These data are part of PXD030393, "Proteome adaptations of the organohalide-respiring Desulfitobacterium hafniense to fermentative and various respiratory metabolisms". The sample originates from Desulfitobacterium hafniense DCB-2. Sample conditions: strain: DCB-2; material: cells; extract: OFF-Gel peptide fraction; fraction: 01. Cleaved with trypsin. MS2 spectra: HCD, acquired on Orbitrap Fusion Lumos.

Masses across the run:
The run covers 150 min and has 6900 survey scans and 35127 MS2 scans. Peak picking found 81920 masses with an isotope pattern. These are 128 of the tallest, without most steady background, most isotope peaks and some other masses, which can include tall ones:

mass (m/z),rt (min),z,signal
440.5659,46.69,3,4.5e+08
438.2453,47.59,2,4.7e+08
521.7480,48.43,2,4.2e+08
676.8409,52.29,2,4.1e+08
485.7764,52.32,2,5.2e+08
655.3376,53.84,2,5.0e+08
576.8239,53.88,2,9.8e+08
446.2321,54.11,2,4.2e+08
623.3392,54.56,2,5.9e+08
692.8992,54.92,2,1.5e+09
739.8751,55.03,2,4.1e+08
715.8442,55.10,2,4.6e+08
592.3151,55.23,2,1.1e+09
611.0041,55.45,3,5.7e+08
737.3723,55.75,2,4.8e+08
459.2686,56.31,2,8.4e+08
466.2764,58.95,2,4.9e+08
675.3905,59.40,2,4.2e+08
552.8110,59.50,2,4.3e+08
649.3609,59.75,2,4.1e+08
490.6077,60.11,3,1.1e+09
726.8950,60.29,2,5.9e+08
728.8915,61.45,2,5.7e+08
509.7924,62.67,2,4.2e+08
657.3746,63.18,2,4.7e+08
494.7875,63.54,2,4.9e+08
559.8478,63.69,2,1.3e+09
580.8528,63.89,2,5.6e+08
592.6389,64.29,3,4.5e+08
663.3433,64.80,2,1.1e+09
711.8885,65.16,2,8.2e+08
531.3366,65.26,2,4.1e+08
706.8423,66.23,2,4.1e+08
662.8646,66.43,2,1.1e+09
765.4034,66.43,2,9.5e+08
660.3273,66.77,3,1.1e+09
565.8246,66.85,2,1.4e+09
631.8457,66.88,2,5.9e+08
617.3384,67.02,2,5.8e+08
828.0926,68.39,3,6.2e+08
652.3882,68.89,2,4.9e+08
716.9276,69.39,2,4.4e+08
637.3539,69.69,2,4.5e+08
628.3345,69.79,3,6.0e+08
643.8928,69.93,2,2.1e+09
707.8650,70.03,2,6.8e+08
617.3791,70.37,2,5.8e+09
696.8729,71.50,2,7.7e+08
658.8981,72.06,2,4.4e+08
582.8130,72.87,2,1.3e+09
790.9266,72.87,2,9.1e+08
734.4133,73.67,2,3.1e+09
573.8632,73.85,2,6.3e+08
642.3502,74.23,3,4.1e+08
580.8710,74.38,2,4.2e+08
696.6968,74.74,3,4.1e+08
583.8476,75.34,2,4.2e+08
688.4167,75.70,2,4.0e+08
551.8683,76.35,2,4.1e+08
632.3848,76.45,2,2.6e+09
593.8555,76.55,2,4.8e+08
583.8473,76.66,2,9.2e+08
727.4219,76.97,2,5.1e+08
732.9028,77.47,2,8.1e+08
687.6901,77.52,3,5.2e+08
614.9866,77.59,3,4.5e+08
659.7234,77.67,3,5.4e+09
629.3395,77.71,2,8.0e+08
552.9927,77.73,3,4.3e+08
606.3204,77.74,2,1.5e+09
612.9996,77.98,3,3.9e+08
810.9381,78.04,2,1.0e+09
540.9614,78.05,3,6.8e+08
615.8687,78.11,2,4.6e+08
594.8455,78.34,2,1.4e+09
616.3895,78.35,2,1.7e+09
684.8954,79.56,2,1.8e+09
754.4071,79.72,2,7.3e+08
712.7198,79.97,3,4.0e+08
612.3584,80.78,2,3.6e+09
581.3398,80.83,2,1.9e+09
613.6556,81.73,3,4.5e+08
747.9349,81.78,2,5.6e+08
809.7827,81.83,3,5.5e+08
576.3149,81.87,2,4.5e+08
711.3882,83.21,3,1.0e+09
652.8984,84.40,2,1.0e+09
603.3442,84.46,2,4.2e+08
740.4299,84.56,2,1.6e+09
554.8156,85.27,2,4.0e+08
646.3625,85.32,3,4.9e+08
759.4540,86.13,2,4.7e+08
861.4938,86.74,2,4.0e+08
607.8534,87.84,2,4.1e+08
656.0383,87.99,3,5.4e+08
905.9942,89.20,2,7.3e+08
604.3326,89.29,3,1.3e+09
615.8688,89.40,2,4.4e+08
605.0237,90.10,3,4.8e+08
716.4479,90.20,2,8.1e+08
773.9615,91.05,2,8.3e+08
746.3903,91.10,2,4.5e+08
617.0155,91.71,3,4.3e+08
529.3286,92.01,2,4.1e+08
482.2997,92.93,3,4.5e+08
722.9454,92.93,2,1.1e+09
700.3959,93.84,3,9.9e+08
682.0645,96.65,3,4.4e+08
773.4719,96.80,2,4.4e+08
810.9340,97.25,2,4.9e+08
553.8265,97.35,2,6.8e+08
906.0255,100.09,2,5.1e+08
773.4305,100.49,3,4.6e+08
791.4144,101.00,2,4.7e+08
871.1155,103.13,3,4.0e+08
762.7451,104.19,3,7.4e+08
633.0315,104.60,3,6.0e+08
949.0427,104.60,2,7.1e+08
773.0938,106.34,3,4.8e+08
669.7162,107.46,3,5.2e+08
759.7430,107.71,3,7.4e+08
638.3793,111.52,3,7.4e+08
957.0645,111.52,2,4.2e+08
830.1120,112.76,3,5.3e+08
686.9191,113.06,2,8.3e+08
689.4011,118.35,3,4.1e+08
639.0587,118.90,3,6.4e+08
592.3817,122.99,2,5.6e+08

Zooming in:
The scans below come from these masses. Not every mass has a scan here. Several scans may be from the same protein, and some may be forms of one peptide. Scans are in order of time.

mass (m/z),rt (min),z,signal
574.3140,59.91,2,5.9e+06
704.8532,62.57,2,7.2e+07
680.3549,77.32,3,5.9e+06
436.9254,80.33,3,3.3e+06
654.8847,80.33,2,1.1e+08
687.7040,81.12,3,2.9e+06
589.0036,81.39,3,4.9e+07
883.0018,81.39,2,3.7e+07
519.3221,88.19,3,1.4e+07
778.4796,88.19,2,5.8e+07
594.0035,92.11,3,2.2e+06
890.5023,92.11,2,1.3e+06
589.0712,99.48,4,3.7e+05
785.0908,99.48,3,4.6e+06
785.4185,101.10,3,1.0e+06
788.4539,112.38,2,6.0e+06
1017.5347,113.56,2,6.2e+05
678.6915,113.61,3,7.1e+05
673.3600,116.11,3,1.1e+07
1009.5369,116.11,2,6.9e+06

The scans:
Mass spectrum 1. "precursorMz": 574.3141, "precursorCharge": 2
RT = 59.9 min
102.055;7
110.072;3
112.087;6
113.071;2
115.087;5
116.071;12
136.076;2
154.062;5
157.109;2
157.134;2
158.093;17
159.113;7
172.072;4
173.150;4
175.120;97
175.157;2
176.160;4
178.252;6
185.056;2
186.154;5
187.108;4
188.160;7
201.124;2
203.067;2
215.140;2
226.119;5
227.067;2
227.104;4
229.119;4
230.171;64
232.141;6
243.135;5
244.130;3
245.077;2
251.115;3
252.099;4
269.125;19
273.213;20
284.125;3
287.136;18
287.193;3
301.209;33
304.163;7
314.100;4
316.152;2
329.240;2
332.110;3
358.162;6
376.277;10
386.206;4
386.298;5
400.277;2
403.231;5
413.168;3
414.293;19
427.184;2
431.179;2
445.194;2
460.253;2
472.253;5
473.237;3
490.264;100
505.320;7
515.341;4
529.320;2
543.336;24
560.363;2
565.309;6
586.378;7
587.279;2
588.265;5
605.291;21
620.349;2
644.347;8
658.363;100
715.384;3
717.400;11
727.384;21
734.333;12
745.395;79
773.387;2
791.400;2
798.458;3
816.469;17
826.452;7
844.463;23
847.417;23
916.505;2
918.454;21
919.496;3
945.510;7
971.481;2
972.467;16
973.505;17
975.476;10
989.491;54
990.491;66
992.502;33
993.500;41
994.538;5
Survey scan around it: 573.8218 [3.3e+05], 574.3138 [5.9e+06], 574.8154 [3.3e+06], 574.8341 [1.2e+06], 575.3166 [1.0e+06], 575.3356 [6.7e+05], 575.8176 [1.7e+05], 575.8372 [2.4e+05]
Marked peaks: 102.055: immonium E, 112.087: immonium R-NH3, 157.109: y1-H2O, 158.093: y1-NH3, 159.113: int(SV-CO), 175.120: y1, 185.056: int(DS-H2O), 187.108: int(SV), 201.124: int(VE-CO), 203.067: int(DS), 215.140: int(LE-CO), 227.067: int(ED-H2O), 229.119: int(VE), 230.171: cleaved tag, 243.135: int(LE), 245.077: int(ED), 273.213: a1, 287.136: y2-NH3, 301.209: b1, 304.163: y2, 314.100: int(EDS-H2O), 316.152: int(SVE), 332.110: int(EDS), 358.162: int(LED), 386.206: y3-NH3, 386.298: a2, 403.231: y3, 414.293: b2, 431.179: int(EDSV), 445.194: int(LEDS), 472.253: y4-H2O, 473.237: y4-NH3, 490.264: y4, 515.341: a3, 543.336: b3, 565.309: precursor-H2O(2+), 587.279: y5-H2O, 588.265: y5-NH3, 605.291: y5, 658.363: b4, 717.400: a5, 727.384: b5-H2O, 734.333: y6, 745.395: b5, 816.469: a6, 826.452: b6-H2O, 844.463: b6, 847.417: y7, 945.510: a7, 973.505: b7
Match: [TMT6plex]-ALEDSVER
Match probability: 0.99
From: ATP-dependent zinc metalloprotease FtsH (ftsH, B8FZD0)

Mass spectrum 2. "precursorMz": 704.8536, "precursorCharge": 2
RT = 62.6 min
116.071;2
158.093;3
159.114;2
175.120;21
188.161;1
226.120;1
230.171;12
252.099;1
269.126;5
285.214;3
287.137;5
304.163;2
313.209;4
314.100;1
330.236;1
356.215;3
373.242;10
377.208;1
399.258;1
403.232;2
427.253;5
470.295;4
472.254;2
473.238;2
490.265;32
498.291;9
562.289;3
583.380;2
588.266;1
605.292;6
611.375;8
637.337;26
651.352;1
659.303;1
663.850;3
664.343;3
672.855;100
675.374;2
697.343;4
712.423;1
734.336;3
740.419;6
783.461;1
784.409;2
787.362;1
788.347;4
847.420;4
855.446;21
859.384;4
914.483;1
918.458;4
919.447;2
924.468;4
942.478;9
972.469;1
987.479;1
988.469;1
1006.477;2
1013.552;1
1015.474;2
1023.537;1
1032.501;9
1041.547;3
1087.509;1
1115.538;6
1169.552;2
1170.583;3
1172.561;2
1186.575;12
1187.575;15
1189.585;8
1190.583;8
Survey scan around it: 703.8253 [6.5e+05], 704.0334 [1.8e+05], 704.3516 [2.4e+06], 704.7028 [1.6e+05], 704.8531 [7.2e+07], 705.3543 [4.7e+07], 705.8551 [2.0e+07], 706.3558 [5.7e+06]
Compared with scan 1, the neutral mass is about 261.08 Da heavier. The peaks in common include that scan's y1, y2, y3, y4, y5, y6 and y7. Moved by the same mass: that scan's b1 to 562.289 (b3 here), b2 to 675.374 (b4 here), b4 to 919.447 (b6 here), b5 to 1006.477 (b7 here).
Marked peaks: 158.093: y1-NH3, 175.120: y1, 230.171: cleaved tag, 287.137: y2-NH3, 304.163: y2, 377.208: b1, 403.232: y3, 427.253: b2-CH4SO, 472.254: y4-H2O, 473.238: b2-H2O, 490.265: y4, 498.291: b3-CH4SO, 562.289: b3, 588.266: y5-NH3, 605.292: y5, 611.375: b4-CH4SO, 672.855: precursor-CH4SO(2+), 675.374: b4, 734.336: y6, 740.419: b5-CH4SO, 847.420: y7, 855.446: b6-CH4SO, 918.458: y8, 919.447: b6, 942.478: b7-CH4SO, 988.469: b7-H2O, 1006.477: b7, 1015.474: y9-NH3, 1032.501: y9, 1041.547: b8-CH4SO, 1170.583: b9-CH4SO
Match: [TMT6plex]-M[Oxidation]NALEDSVER
Match probability: 0.99
From: ATP-dependent zinc metalloprotease FtsH (ftsH, B8FZD0)

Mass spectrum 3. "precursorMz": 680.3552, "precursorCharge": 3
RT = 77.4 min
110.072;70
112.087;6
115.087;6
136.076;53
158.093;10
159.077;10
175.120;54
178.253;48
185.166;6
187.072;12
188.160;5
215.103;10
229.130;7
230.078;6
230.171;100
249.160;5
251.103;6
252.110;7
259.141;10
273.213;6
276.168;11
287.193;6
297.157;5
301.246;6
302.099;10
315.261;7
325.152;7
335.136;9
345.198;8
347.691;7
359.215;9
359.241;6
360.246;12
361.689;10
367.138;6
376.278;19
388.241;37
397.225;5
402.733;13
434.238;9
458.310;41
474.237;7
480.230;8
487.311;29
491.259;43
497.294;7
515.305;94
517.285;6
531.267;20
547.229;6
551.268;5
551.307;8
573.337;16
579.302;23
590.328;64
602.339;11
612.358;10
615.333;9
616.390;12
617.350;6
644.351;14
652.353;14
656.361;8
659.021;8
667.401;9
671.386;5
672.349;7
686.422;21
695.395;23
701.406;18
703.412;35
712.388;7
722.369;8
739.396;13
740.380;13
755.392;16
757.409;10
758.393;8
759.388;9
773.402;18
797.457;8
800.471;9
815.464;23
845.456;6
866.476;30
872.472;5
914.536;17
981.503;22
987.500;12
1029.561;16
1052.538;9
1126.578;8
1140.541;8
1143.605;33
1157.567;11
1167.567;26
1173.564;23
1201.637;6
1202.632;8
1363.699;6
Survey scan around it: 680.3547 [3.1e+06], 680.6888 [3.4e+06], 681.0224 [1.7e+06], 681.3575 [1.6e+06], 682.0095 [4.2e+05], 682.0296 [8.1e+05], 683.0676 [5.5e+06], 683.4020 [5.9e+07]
Marked peaks: 110.072: immonium H, 112.087: immonium R-NH3, 158.093: y1-NH3, 175.120: y1, 229.130: y2-NH3, 230.171: cleaved tag, 287.193: b1, 359.241: y3, 367.138: int(HND), 458.310: y4, 487.311: a2, 497.294: b2-H2O, 515.305: b2, 573.337: y5, 612.358: b3, 659.021: precursor-CH4SO(3+), 686.422: y6, 695.395: b4-CH4SO, 759.388: b4, 797.457: y7-H2O, 815.464: y7, 914.536: y8, 1029.561: y9, 1126.578: y10-NH3, 1143.605: y10, 1363.699: y12-CH4SO
Match: [TMT6plex]-GK[Succinyl]PM[Oxidation]HNDVELDVLAR
Match probability: 0.85
From: ATP-dependent zinc metalloprotease FtsH (ftsH, B8FZD0)

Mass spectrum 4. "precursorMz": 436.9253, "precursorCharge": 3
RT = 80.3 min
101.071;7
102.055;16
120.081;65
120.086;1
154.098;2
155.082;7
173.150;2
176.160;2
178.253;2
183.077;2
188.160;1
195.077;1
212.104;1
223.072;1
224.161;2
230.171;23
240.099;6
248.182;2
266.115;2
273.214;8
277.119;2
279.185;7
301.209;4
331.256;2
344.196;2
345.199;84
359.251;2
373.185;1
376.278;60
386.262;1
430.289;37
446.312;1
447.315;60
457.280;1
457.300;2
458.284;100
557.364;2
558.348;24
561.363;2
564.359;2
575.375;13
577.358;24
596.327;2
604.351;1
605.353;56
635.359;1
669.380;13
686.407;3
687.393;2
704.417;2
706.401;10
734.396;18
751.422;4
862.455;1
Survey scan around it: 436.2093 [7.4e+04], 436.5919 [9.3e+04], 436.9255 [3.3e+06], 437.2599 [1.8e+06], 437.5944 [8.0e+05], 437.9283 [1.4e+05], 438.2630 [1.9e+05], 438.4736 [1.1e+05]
Marked peaks: 101.071: immonium Q, 102.055: immonium E, 120.081: immonium F, 224.161: y2(2+), 230.171: cleaved tag, 277.119: int(FE), 344.196: y4-NH3(2+), 345.199: b1, 359.251: y1-NH3, 376.278: y1, 430.289: a2, 447.315: y2, 458.284: b2, 557.364: y3-H2O, 558.348: y3-NH3, 575.375: y3, 577.358: a3, 605.353: b3, 686.407: y4-H2O, 687.393: y4-NH3, 704.417: y4, 706.401: a4, 734.396: b4, 862.455: b5
Match: [TMT6plex]-DLFEQAK[TMT6plex]
Match probability: 0.99
From: ATP-dependent zinc metalloprotease FtsH (ftsH, B8FZD0)

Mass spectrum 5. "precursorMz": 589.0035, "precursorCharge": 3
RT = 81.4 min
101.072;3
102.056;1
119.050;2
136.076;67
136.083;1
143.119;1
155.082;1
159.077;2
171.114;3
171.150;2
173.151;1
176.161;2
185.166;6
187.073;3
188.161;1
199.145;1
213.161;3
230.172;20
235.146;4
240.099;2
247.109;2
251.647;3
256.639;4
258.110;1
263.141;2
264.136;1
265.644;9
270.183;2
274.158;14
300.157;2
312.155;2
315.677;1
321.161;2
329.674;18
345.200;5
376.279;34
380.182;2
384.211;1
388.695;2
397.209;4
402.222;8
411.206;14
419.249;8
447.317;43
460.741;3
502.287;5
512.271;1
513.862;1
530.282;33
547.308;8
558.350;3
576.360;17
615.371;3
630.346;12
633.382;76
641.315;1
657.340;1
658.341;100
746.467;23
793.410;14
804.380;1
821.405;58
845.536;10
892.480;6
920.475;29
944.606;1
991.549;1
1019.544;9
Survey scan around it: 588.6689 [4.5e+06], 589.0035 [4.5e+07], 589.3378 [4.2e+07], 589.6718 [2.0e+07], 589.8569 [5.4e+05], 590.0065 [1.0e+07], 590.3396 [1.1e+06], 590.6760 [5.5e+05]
Marked peaks: 101.072: immonium Q, 102.056: immonium E, 136.076: immonium Y, 143.119: int(LG-CO), 159.077: int(GE-CO), 171.114: int(LG), 171.150: int(VV-CO), 185.166: int(VL-CO), 187.073: int(GE), 199.145: int(VV), 213.161: int(VL), 230.172: cleaved tag, 235.146: int(YV-CO), 240.099: int(GEA-H2O), 258.110: int(GEA), 263.141: int(YV), 270.183: int(VLG), 300.157: int(LGE), 345.200: b1, 376.279: y1, 384.211: b2-H2O, 402.222: b2, 447.317: y2, 502.287: a3, 512.271: b3-H2O, 530.282: b3, 558.350: y3-H2O, 576.360: y3, 615.371: y4-H2O, 630.346: a4, 633.382: y4, 641.315: b4-NH3, 658.341: b4, 746.467: y5, 793.410: a5, 804.380: b5-NH3, 821.405: b5, 845.536: y6, 892.480: a6, 920.475: b6, 944.606: y7, 991.549: a7, 1019.544: b7
Match: [TMT6plex]-DGQQYVVLGEAK[TMT6plex]
Match probability: 0.99
From: ATP-dependent zinc metalloprotease FtsH (ftsH, B8FZD0)

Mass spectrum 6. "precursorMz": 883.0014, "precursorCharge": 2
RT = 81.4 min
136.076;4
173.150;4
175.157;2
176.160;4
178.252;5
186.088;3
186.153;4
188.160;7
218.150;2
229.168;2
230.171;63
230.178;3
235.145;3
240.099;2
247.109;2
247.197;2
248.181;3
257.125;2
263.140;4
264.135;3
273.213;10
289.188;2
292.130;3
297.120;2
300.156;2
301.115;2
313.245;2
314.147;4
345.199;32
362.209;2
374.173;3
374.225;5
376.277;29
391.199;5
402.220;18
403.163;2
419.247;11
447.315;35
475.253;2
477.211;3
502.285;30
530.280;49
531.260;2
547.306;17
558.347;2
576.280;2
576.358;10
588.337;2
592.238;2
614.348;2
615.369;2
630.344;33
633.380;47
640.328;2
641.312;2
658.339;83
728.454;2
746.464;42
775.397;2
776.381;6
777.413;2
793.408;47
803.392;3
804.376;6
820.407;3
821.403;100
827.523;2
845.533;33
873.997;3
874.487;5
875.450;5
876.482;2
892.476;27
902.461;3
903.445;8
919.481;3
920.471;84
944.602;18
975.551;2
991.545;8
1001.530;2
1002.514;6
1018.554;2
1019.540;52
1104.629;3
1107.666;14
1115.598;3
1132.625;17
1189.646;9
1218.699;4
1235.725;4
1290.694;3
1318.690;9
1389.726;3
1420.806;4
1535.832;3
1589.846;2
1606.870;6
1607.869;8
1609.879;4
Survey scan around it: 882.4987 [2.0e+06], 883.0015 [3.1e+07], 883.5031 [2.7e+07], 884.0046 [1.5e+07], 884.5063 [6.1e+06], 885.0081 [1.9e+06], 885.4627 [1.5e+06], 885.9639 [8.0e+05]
The same neutral mass as scan 5, in a different charge state and at about the same time. The peaks in common include scan 5's b7, y1, y2, y3, y4, y5, y6 and y7.
Marked peaks: 136.076: immonium Y, 186.088: int(GQ), 230.171: cleaved tag, 235.145: int(YV-CO), 257.125: int(QQ), 263.140: int(YV), 264.135: int(QY-CO), 292.130: int(QY), 300.156: int(LGE), 314.147: int(GQQ), 345.199: b1, 362.209: int(YVV), 374.225: a2, 376.277: y1, 391.199: int(QYV), 402.220: b2, 447.315: y2, 477.211: int(GQQY), 502.285: a3, 530.280: b3, 558.347: y3-H2O, 576.358: y3, 615.369: y4-H2O, 630.344: a4, 633.380: y4, 640.328: b4-H2O, 641.312: b4-NH3, 658.339: b4, 728.454: y5-H2O, 746.464: y5, 793.408: a5, 803.392: b5-H2O, 804.376: b5-NH3, 821.403: b5, 827.523: y6-H2O, 845.533: y6, 873.997: precursor-H2O(2+), 874.487: precursor-NH3(2+), 892.476: a6, 902.461: b6-H2O, 903.445: b6-NH3, 920.471: b6, 944.602: y7, 991.545: a7, 1001.530: b7-H2O, 1002.514: b7-NH3, 1019.540: b7, 1104.629: a8, 1107.666: y8, 1115.598: b8-NH3, 1132.625: b8, 1189.646: b9, 1218.699: y9-NH3, 1235.725: y9, 1290.694: a10, 1318.690: b10, 1389.726: b11, 1420.806: y11
Match: [TMT6plex]-DGQQYVVLGEAK[TMT6plex]
Match probability: 0.99
From: ATP-dependent zinc metalloprotease FtsH (ftsH, B8FZD0)

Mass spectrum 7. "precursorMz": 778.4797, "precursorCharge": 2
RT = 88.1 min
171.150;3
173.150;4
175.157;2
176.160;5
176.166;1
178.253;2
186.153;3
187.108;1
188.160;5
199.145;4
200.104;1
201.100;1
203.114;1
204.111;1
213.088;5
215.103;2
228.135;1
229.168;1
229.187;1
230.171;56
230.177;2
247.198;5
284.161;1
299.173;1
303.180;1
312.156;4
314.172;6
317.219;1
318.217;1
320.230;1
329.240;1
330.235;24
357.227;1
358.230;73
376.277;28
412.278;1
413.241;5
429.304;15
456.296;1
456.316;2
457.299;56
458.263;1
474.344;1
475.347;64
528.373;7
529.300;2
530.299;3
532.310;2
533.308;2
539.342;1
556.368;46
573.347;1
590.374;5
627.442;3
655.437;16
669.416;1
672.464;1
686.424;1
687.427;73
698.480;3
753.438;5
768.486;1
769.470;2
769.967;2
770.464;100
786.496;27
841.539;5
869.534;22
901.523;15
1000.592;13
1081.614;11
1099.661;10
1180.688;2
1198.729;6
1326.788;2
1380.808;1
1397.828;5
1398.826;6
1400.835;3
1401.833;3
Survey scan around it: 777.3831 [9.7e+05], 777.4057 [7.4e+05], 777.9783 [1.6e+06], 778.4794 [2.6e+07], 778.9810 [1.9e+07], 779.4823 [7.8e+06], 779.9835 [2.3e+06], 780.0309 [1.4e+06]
Marked peaks: 171.150: int(VV-CO), 187.108: int(VD-CO), 199.145: int(VV), 213.088: int(PD), 215.103: int(VD), 230.171: cleaved tag, 312.156: int(DVP), 314.172: int(VVD), 330.235: a1, 358.230: b1, 376.277: y1, 413.241: int(VVVD), 429.304: a2, 457.299: b2, 475.347: y2, 528.373: a3, 539.342: b3-NH3, 556.368: b3, 573.347: y3-NH3, 590.374: y3, 627.442: a4, 655.437: b4, 669.416: y4-H2O, 687.427: y4, 753.438: b5-NH3, 768.486: y5-H2O, 769.470: precursor-H2O(2+), 769.967: precursor-NH3(2+), 770.464: b5, 786.496: y5, 841.539: a6, 869.534: b6, 901.523: y6, 1000.592: y7, 1081.614: b8, 1099.661: y8, 1180.688: b9, 1198.729: y9
Match: [TMT6plex]-QVVVDVPDVK[TMT6plex]
Match probability: 0.99
From: ATP-dependent zinc metalloprotease FtsH (ftsH, B8FZD0)

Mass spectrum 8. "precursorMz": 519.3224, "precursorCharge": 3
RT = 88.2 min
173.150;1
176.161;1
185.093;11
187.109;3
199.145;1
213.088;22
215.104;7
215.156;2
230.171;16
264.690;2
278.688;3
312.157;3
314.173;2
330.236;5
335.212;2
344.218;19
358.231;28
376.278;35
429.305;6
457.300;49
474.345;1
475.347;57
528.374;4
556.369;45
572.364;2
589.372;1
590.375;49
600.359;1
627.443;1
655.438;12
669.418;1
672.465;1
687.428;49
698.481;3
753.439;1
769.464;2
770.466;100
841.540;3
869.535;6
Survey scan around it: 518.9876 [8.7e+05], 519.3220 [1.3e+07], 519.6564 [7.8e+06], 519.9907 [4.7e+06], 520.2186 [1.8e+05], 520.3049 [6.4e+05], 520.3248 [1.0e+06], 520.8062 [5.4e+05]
The same neutral mass as scan 7, in a different charge state and at about the same time. The peaks in common include that scan's b3, b4, b5, b6, y1, y2, y3 and y4.
Marked peaks: 185.093: int(PD-CO), 187.109: int(VD-CO), 199.145: int(VV), 213.088: int(PD), 215.104: int(VD), 230.171: cleaved tag, 312.157: int(DVP), 314.173: int(VVD), 330.236: a1, 335.212: y4-H2O(2+), 344.218: y4(2+), 358.231: b1, 376.278: y1, 429.305: a2, 457.300: b2, 475.347: y2, 528.374: a3, 556.369: b3, 572.364: y3-H2O, 590.375: y3, 627.443: a4, 655.438: b4, 669.418: y4-H2O, 687.428: y4, 753.439: b5-NH3, 769.464: y5-NH3, 770.466: b5, 841.540: a6, 869.535: b6
Match: [TMT6plex]-QVVVDVPDVK[TMT6plex]
Match probability: 0.99
From: ATP-dependent zinc metalloprotease FtsH (ftsH, B8FZD0)

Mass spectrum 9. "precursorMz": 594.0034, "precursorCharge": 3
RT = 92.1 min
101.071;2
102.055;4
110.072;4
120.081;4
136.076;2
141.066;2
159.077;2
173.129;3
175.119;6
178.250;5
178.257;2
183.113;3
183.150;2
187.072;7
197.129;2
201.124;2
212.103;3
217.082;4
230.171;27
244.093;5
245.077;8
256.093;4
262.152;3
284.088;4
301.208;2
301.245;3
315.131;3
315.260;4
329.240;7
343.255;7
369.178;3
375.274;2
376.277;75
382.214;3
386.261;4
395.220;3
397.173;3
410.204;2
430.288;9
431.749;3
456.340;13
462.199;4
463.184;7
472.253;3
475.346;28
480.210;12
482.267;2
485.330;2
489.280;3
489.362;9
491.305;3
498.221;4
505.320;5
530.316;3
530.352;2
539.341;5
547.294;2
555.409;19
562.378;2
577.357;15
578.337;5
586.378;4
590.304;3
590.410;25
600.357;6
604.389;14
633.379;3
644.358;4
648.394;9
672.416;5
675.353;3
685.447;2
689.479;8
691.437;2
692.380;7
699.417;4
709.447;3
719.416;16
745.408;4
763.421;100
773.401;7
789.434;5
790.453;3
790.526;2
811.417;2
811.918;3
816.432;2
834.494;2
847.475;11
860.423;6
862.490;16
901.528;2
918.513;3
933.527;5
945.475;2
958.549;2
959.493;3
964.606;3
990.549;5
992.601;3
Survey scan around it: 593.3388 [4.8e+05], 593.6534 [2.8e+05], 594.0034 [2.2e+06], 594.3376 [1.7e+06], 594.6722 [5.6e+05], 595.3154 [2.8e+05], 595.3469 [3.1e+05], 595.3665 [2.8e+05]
Marked peaks: 102.055: immonium E, 120.081: immonium F, 159.077: int(AD-CO), 187.072: int(AD), 217.082: int(DE-CO), 230.171: cleaved tag, 244.093: int(GAD), 245.077: int(DE), 301.245: a1, 315.131: int(AGAD), 329.240: b1, 376.277: y1, 430.288: b2, 475.346: y2, 577.357: b3, 586.378: y3-H2O, 604.389: y3, 648.394: b4, 719.416: y4, 745.408: b5-H2O, 763.421: b5, 790.453: y5, 834.494: a6, 847.475: y6, 862.490: b6, 918.513: y7, 933.527: b7, 990.549: b8
Match: [TMT6plex]-VTFADVAGADEVK[TMT6plex]
Match probability: 0.99
From: ATP-dependent zinc metalloprotease FtsH (ftsH, B8FZD0)

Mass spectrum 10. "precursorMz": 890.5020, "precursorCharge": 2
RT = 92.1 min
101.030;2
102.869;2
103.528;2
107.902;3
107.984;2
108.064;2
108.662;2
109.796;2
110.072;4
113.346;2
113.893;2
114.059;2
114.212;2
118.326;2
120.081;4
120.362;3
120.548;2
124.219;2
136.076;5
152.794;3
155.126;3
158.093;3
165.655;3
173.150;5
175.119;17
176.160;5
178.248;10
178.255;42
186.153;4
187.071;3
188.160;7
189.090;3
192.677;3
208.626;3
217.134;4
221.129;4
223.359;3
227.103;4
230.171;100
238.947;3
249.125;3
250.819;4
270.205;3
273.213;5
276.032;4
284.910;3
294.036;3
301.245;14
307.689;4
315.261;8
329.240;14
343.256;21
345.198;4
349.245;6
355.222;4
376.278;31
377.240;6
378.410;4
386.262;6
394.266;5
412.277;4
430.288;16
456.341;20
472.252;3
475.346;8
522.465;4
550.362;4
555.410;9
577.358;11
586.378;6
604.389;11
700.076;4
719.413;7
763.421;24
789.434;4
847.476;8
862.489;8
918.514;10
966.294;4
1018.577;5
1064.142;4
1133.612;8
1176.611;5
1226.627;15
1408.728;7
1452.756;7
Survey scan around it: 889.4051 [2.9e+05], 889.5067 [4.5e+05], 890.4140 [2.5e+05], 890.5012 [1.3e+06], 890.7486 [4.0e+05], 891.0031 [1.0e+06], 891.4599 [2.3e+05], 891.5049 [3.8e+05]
The same neutral mass as scan 9, in a different charge state and at about the same time. Recurring here: scan 9's b5, b6, y1, y2, y3, y4, y6 and y7.
Marked peaks: 120.081: immonium F, 230.171: cleaved tag, 301.245: a1, 329.240: b1, 376.278: y1, 412.277: b2-H2O, 430.288: b2, 475.346: y2, 577.358: b3, 586.378: y3-H2O, 604.389: y3, 719.413: y4, 763.421: b5, 847.476: y6, 862.489: b6, 918.514: y7, 1176.611: b10
Match: [TMT6plex]-VTFADVAGADEVK[TMT6plex]
Match probability: 0.99
From: ATP-dependent zinc metalloprotease FtsH (ftsH, B8FZD0)

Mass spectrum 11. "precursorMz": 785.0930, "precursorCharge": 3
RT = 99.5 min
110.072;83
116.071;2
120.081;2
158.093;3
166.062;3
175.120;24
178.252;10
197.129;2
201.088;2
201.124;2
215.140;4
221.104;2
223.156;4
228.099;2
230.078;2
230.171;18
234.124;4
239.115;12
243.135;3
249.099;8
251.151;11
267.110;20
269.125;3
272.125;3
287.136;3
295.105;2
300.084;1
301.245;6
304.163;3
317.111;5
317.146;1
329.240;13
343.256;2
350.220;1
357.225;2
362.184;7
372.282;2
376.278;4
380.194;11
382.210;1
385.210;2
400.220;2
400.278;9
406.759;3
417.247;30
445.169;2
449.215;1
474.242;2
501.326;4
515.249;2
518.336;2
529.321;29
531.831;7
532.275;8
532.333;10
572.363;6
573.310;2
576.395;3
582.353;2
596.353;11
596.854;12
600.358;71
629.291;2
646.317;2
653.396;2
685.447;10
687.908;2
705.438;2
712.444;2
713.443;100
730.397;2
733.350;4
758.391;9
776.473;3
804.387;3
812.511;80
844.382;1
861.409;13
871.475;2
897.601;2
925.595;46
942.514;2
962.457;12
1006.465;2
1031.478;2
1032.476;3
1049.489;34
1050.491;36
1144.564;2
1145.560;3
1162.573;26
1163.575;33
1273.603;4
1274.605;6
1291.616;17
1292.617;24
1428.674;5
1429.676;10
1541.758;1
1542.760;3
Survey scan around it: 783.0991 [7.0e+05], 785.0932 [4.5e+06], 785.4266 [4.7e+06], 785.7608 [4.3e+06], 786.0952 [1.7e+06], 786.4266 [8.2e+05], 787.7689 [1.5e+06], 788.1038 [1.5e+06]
Marked peaks: 110.072: immonium H, 158.093: y1-NH3, 175.120: y1, 201.088: int(AE), 201.124: int(IS), 215.140: int(EI-CO), 223.156: int(LH-CO), 230.078: int(ND), 230.171: cleaved tag, 239.115: int(HE-CO), 243.135: int(EI), 249.099: int(HE-H2O), 251.151: int(LH), 267.110: int(HE), 272.125: int(AEA), 287.136: y2-NH3, 301.245: a1, 304.163: y2, 317.111: int(SND), 317.146: int(STGA), 329.240: b1, 350.220: int(VLH), 362.184: int(LHE-H2O), 372.282: a2, 380.194: int(LHE), 385.210: int(AEAL), 400.220: y3-NH3, 400.278: b2, 417.247: y3, 501.326: a3, 515.249: y4-NH3, 529.321: b3, 531.831: b8(2+), 532.275: y4, 572.363: a4, 596.353: b9(2+), 596.854: b9(2+) iso1, 600.358: b4, 629.291: y5-NH3, 646.317: y5, 685.447: a5, 713.443: b5, 733.350: y6, 804.387: y7, 812.511: b6, 844.382: y8-NH3, 861.409: y8, 897.601: a7, 925.595: b7, 962.457: y9, 1031.478: y10-H2O, 1049.489: y10, 1050.491: y10 iso1, 1144.564: y11-H2O, 1162.573: y11, 1163.575: y11 iso1, 1273.603: y12-H2O, 1291.616: y12, 1292.617: y12 iso1, 1428.674: y13, 1541.758: y14
Match: [TMT6plex]-VAEALVLHEISTGASNDLER
Match probability: 0.99
From: ATP-dependent zinc metalloprotease FtsH (ftsH, B8FZD0)

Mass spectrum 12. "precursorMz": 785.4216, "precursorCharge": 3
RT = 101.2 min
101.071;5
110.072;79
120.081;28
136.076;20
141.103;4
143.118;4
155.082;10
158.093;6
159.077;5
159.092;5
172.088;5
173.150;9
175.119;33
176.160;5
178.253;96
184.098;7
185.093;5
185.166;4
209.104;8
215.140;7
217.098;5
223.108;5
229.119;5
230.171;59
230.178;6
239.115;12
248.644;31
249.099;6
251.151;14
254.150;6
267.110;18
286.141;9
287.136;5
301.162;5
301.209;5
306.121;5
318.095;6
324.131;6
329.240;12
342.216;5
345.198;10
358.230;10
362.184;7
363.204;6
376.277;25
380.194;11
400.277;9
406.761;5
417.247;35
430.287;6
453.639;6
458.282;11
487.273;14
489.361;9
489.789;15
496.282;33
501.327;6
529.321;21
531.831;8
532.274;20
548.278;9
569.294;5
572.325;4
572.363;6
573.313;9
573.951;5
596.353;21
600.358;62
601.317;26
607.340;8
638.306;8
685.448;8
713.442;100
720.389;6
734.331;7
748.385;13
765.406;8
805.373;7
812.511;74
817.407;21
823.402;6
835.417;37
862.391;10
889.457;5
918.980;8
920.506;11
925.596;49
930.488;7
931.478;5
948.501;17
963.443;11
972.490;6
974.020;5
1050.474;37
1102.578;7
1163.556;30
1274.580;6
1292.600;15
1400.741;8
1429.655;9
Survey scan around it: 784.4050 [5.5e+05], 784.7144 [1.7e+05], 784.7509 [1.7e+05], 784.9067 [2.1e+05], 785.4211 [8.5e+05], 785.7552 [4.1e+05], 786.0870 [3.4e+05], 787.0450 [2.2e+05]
Relative to scan 11, the neutral mass is about 0.99 Da heavier. Shared peaks include that scan's b5, b6, b7, b8(2+), b9(2+), y1, y3 and y4. Shifted by that mass: that scan's y6 to 734.331, y7 to 805.373, y8 to 862.391, y9 to 963.443, y10 to 1050.474.
Marked peaks: 110.072: immonium H, 158.093: y1-NH3, 159.077: int(TG), 175.119: y1, 229.119: int(DL), 230.171: cleaved tag, 239.115: int(HE-CO), 249.099: int(HE-H2O), 251.151: int(LH), 267.110: int(HE), 287.136: y2-NH3, 318.095: int(SN[Deamidated]D), 329.240: b1, 362.184: int(LHE-H2O), 380.194: int(LHE), 400.277: b2, 417.247: y3, 501.327: a3, 529.321: b3, 531.831: b8(2+), 532.274: y4, 572.363: a4, 596.353: b9(2+), 600.358: b4, 685.448: a5, 713.442: b5, 734.331: y6, 805.373: y7, 812.511: b6, 862.391: y8, 925.596: b7, 963.443: y9, 1050.474: y10, 1163.556: y11, 1274.580: y12-H2O, 1292.600: y12, 1429.655: y13
Match: [TMT6plex]-VAEALVLHEISTGASN[Deamidated]DLER
Match probability: 0.98
From: ATP-dependent zinc metalloprotease FtsH (ftsH, B8FZD0)

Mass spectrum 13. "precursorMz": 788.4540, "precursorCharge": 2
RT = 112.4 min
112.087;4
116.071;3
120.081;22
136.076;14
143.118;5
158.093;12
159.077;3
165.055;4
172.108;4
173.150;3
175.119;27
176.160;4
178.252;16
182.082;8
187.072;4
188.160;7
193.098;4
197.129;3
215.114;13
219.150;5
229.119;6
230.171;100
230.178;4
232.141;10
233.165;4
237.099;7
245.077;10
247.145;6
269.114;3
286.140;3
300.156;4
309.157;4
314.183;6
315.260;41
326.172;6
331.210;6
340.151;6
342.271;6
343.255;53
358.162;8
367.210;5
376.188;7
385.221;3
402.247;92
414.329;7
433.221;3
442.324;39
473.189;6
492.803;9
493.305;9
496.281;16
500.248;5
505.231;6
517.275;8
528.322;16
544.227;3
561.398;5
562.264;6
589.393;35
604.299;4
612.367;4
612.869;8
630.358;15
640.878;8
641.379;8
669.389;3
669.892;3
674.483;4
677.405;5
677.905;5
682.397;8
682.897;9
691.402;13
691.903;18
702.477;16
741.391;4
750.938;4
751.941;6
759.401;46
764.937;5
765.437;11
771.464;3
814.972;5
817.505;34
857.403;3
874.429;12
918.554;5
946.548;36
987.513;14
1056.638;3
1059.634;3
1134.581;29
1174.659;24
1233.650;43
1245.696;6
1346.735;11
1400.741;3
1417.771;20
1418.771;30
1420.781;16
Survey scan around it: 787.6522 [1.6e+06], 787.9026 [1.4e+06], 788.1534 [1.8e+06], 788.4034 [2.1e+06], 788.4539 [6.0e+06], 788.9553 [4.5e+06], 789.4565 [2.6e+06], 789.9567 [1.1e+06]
Marked peaks: 112.087: immonium R-NH3, 120.081: immonium F, 158.093: y1-NH3, 159.077: int(DA-CO), 175.119: y1, 187.072: int(DA), 215.114: y2-NH3, 219.150: int(VF-CO), 229.119: int(ID), 230.171: cleaved tag, 232.141: y2, 245.077: int(DE), 247.145: int(VF), 286.140: int(DAV), 300.156: int(IDA), 314.183: y3-NH3, 315.260: a1, 331.210: y3, 340.151: int(IDE-H2O), 343.255: b1, 358.162: int(IDE), 376.188: int(FID), 385.221: y4-NH3, 402.247: y4, 414.329: a2, 442.324: b2, 473.189: int(DEID), 500.248: y5-NH3, 505.231: int(FIDE), 517.275: y5, 561.398: a3, 589.393: b3, 630.358: y6, 674.483: a4, 702.477: b4, 741.391: y7-H2O, 759.401: y7, 817.505: b5, 857.403: y8-NH3, 874.429: y8, 918.554: a6, 946.548: b6, 987.513: y9, 1059.634: b7, 1134.581: y10, 1174.659: b8, 1233.650: y11, 1245.696: b9
Match: [TMT6plex]-IVFIDEIDAVGR
Match probability: 0.99
From: ATP-dependent zinc metalloprotease FtsH (ftsH, B8FZD0)

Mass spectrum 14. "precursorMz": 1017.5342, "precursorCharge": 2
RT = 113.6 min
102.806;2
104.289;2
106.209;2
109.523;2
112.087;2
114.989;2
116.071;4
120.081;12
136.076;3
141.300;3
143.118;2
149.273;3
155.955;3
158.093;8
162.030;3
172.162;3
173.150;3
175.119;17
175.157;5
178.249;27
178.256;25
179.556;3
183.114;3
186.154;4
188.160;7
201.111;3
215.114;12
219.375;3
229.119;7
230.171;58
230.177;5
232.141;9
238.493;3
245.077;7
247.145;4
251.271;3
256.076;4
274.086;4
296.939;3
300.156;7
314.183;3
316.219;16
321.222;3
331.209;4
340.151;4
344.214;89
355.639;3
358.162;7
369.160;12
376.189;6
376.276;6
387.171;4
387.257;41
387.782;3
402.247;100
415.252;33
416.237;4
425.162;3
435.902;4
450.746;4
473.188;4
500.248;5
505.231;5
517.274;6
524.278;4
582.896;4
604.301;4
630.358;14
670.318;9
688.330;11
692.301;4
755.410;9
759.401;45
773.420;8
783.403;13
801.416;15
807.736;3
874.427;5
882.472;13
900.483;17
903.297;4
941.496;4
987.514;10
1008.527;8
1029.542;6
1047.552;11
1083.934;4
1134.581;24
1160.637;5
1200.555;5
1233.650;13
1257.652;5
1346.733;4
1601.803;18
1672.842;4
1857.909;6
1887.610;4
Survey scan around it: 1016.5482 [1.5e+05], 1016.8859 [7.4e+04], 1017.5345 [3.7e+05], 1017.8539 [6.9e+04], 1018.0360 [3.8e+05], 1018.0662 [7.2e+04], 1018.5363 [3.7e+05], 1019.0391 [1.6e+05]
Relative to scan 13, this peptide measures about 458.16 Da heavier. Shared peaks include scan 13's y4, y5, y6, y7, y8, y9, y10 and y11. Shifted by that mass: that scan's b1 to 801.416 (b5 here), b2 to 900.483 (b6 here), b3 to 1047.552 (b7 here), b4 to 1160.637 (b8 here).
Marked peaks: 112.087: immonium R-NH3, 120.081: immonium F, 158.093: y1-NH3, 175.119: y1, 215.114: y2-NH3, 229.119: int(ID), 230.171: cleaved tag, 232.141: y2, 245.077: int(DE), 247.145: int(VF), 274.086: int(P[Oxidation]C[Carbamidomethyl]), 300.156: int(IDA), 314.183: y3-NH3, 316.219: a1, 331.209: y3, 340.151: int(IDE-H2O), 344.214: b1, 358.162: int(IDE), 376.189: int(FID), 387.171: int(P[Oxidation]C[Carbamidomethyl]I), 387.257: a2, 402.247: y4, 415.252: b2, 473.188: int(DEID), 500.248: y5-NH3, 505.231: int(FIDE), 517.274: y5, 630.358: y6, 670.318: b4-H2O, 688.330: b4, 759.401: y7, 773.420: a5, 783.403: b5-H2O, 801.416: b5, 874.427: y8, 882.472: b6-H2O, 900.483: b6, 987.514: y9, 1008.527: precursor-H2O(2+), 1029.542: b7-H2O, 1047.552: b7, 1134.581: y10, 1160.637: b8, 1233.650: y11, 1257.652: b9-H2O, 1346.733: y12, 1601.803: y14-H2O, 1672.842: y15-H2O
Match: [TMT6plex]-NAP[Oxidation]C[Carbamidomethyl]IVFIDEIDAVGR
Match probability: 0.90
From: ATP-dependent zinc metalloprotease FtsH (ftsH, B8FZD0)

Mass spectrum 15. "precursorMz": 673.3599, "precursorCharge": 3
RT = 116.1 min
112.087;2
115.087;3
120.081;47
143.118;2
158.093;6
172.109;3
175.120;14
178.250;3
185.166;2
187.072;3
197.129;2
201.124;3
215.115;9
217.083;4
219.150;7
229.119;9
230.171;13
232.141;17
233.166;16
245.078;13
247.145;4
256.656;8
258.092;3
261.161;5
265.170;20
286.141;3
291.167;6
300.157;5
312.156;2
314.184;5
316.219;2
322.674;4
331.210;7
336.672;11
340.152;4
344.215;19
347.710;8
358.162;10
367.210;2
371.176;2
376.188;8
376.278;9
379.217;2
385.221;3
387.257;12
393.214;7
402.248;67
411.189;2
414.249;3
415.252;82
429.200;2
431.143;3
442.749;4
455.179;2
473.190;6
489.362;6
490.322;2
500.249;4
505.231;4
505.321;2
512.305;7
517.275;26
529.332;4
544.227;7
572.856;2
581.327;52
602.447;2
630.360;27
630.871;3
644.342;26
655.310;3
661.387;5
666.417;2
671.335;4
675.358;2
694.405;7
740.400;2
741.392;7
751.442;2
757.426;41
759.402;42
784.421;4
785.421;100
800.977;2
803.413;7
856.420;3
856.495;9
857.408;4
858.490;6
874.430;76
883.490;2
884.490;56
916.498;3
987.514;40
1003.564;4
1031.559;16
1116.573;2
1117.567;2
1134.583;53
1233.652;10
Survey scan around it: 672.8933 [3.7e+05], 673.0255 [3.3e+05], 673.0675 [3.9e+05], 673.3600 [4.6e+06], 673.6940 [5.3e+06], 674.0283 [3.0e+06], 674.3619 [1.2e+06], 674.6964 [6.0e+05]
Compared with scan 14, the neutral mass is about 16.00 Da lighter. The peaks in common include that scan's y4, y5, y6, y7, y8, y9, y10 and y11. Shifted by that mass: scan 14's b5 to 785.421, b6 to 884.490, b7 to 1031.559.
Marked peaks: 112.087: immonium R-NH3, 120.081: immonium F, 158.093: y1-NH3, 175.120: y1, 187.072: int(DA), 201.124: int(ID-CO), 215.115: y2-NH3, 217.083: int(DE-CO), 219.150: int(VF-CO), 229.119: int(ID), 230.171: cleaved tag, 232.141: y2, 233.166: int(FI-CO), 245.078: int(DE), 247.145: int(VF), 258.092: int(PC[Carbamidomethyl]), 261.161: int(FI), 286.141: int(DAV), 300.157: int(IDA), 314.184: y3-NH3, 316.219: a1, 331.210: y3, 340.152: int(IDE-H2O), 344.215: b1, 358.162: int(IDE), 371.176: int(PC[Carbamidomethyl]I), 376.188: int(FID), 385.221: y4-NH3, 387.257: a2, 402.248: y4, 415.252: b2, 429.200: int(EIDA), 473.190: int(DEID), 500.249: y5-NH3, 505.231: int(FIDE), 512.305: b3, 517.275: y5, 630.360: y6, 655.310: b4-NH3, 741.392: y7-H2O, 757.426: a5, 759.402: y7, 785.421: b5, 856.420: y8-H2O, 856.495: a6, 857.408: y8-NH3, 874.430: y8, 884.490: b6, 987.514: y9, 1003.564: a7, 1031.559: b7, 1116.573: y10-H2O, 1117.567: y10-NH3, 1134.583: y10, 1233.652: y11
Match: [TMT6plex]-NAPC[Carbamidomethyl]IVFIDEIDAVGR
Match probability: 0.99
From: ATP-dependent zinc metalloprotease FtsH (ftsH, B8FZD0)

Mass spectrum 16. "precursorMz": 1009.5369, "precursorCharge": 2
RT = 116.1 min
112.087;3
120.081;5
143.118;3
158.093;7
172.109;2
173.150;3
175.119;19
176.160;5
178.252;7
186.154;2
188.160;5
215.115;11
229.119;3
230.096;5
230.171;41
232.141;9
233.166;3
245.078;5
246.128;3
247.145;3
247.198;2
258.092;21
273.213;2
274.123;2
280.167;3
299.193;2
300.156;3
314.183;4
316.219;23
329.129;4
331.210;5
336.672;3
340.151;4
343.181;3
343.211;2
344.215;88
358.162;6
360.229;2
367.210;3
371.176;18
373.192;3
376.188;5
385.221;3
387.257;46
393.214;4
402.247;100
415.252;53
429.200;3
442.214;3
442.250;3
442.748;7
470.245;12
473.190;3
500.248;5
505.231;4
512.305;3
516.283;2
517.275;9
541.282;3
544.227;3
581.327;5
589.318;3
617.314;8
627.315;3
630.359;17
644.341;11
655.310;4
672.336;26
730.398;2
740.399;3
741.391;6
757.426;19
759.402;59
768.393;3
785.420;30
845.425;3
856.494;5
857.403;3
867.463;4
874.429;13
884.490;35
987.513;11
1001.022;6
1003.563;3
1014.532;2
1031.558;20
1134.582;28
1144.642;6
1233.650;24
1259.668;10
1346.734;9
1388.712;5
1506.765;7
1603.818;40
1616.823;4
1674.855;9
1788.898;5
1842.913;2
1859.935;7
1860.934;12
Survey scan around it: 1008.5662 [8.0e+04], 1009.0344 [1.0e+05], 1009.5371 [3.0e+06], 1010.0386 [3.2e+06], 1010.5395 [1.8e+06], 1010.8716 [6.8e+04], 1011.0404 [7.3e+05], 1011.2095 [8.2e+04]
Same neutral mass as scan 15, at another charge and at about the same time. Recurring here: scan 15's y4, y5, y6, y7, y8, y9, y10 and y11.
Marked peaks: 112.087: immonium R-NH3, 120.081: immonium F, 158.093: y1-NH3, 175.119: y1, 215.115: y2-NH3, 229.119: int(ID), 230.096: int(PC[Carbamidomethyl]-CO), 230.171: cleaved tag, 232.141: y2, 245.078: int(DE), 246.128: int(C[Carbamidomethyl]I-CO), 247.145: int(VF), 258.092: int(PC[Carbamidomethyl]), 274.123: int(C[Carbamidomethyl]I), 300.156: int(IDA), 314.183: y3-NH3, 316.219: a1, 329.129: int(APC[Carbamidomethyl]), 331.210: y3, 340.151: int(IDE-H2O), 344.215: b1, 358.162: int(IDE), 360.229: int(IVF), 371.176: int(PC[Carbamidomethyl]I), 373.192: int(C[Carbamidomethyl]IV), 376.188: int(FID), 385.221: y4-NH3, 387.257: a2, 402.247: y4, 415.252: b2, 429.200: int(EIDA), 442.214: int(APC[Carbamidomethyl]I), 470.245: int(PC[Carbamidomethyl]IV), 473.190: int(DEID), 500.248: y5-NH3, 505.231: int(FIDE), 512.305: b3, 517.275: y5, 617.314: int(PC[Carbamidomethyl]IVF), 630.359: y6, 644.341: a4, 655.310: b4-NH3, 672.336: b4, 730.398: int(PC[Carbamidomethyl]IVFI), 741.391: y7-H2O, 757.426: a5, 759.402: y7, 768.393: b5-NH3, 785.420: b5, 856.494: a6, 857.403: y8-NH3, 867.463: b6-NH3, 874.429: y8, 884.490: b6, 987.513: y9, 1001.022: precursor-NH3(2+), 1003.563: a7, 1014.532: b7-NH3, 1031.558: b7, 1134.582: y10, 1144.642: b8, 1233.650: y11, 1259.668: b9, 1346.734: y12, 1388.712: b10, 1506.765: y13, 1603.818: y14, 1616.823: b12, 1674.855: y15
Match: [TMT6plex]-NAPC[Carbamidomethyl]IVFIDEIDAVGR
Match probability: 0.99
From: ATP-dependent zinc metalloprotease FtsH (ftsH, B8FZD0)

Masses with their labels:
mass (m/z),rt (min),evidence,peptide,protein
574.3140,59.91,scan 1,[TMT6plex]-ALEDSVER,ftsH
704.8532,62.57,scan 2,[TMT6plex]-M[Oxidation]NALEDSVER,ftsH
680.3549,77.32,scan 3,[TMT6plex]-GK[Succinyl]PM[Oxidation]HNDVELDVLAR,ftsH
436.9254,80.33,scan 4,[TMT6plex]-DLFEQAK[TMT6plex],ftsH
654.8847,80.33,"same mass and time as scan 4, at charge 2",[TMT6plex]-DLFEQAK[TMT6plex],ftsH
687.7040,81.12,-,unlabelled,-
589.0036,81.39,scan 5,[TMT6plex]-DGQQYVVLGEAK[TMT6plex],ftsH
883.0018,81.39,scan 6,[TMT6plex]-DGQQYVVLGEAK[TMT6plex],ftsH
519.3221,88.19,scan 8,[TMT6plex]-QVVVDVPDVK[TMT6plex],ftsH
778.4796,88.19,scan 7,[TMT6plex]-QVVVDVPDVK[TMT6plex],ftsH
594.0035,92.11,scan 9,[TMT6plex]-VTFADVAGADEVK[TMT6plex],ftsH
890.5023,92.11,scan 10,[TMT6plex]-VTFADVAGADEVK[TMT6plex],ftsH
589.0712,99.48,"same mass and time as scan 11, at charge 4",[TMT6plex]-VAEALVLHEISTGASNDLER,ftsH
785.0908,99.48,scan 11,[TMT6plex]-VAEALVLHEISTGASNDLER,ftsH
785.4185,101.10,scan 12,[TMT6plex]-VAEALVLHEISTGASN[Deamidated]DLER,ftsH
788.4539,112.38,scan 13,[TMT6plex]-IVFIDEIDAVGR,ftsH
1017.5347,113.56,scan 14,[TMT6plex]-NAP[Oxidation]C[Carbamidomethyl]IVFIDEIDAVGR,ftsH
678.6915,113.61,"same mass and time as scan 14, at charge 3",[TMT6plex]-NAP[Oxidation]C[Carbamidomethyl]IVFIDEIDAVGR,ftsH
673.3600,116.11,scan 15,[TMT6plex]-NAPC[Carbamidomethyl]IVFIDEIDAVGR,ftsH
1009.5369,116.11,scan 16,[TMT6plex]-NAPC[Carbamidomethyl]IVFIDEIDAVGR,ftsH

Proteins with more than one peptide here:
- Scans 1, 2, 3, 4, 5, 6, 7, 8, 9, 10, 11, 12, 13, 14, 15 and 16: 10 peptides of ATP-dependent zinc metalloprotease FtsH (ftsH, B8FZD0). These scans cover residues 68-79, 154-166, 240-246, 248-263, 321-330, 342-356, 387-396 and 479-498 of its 657 residues.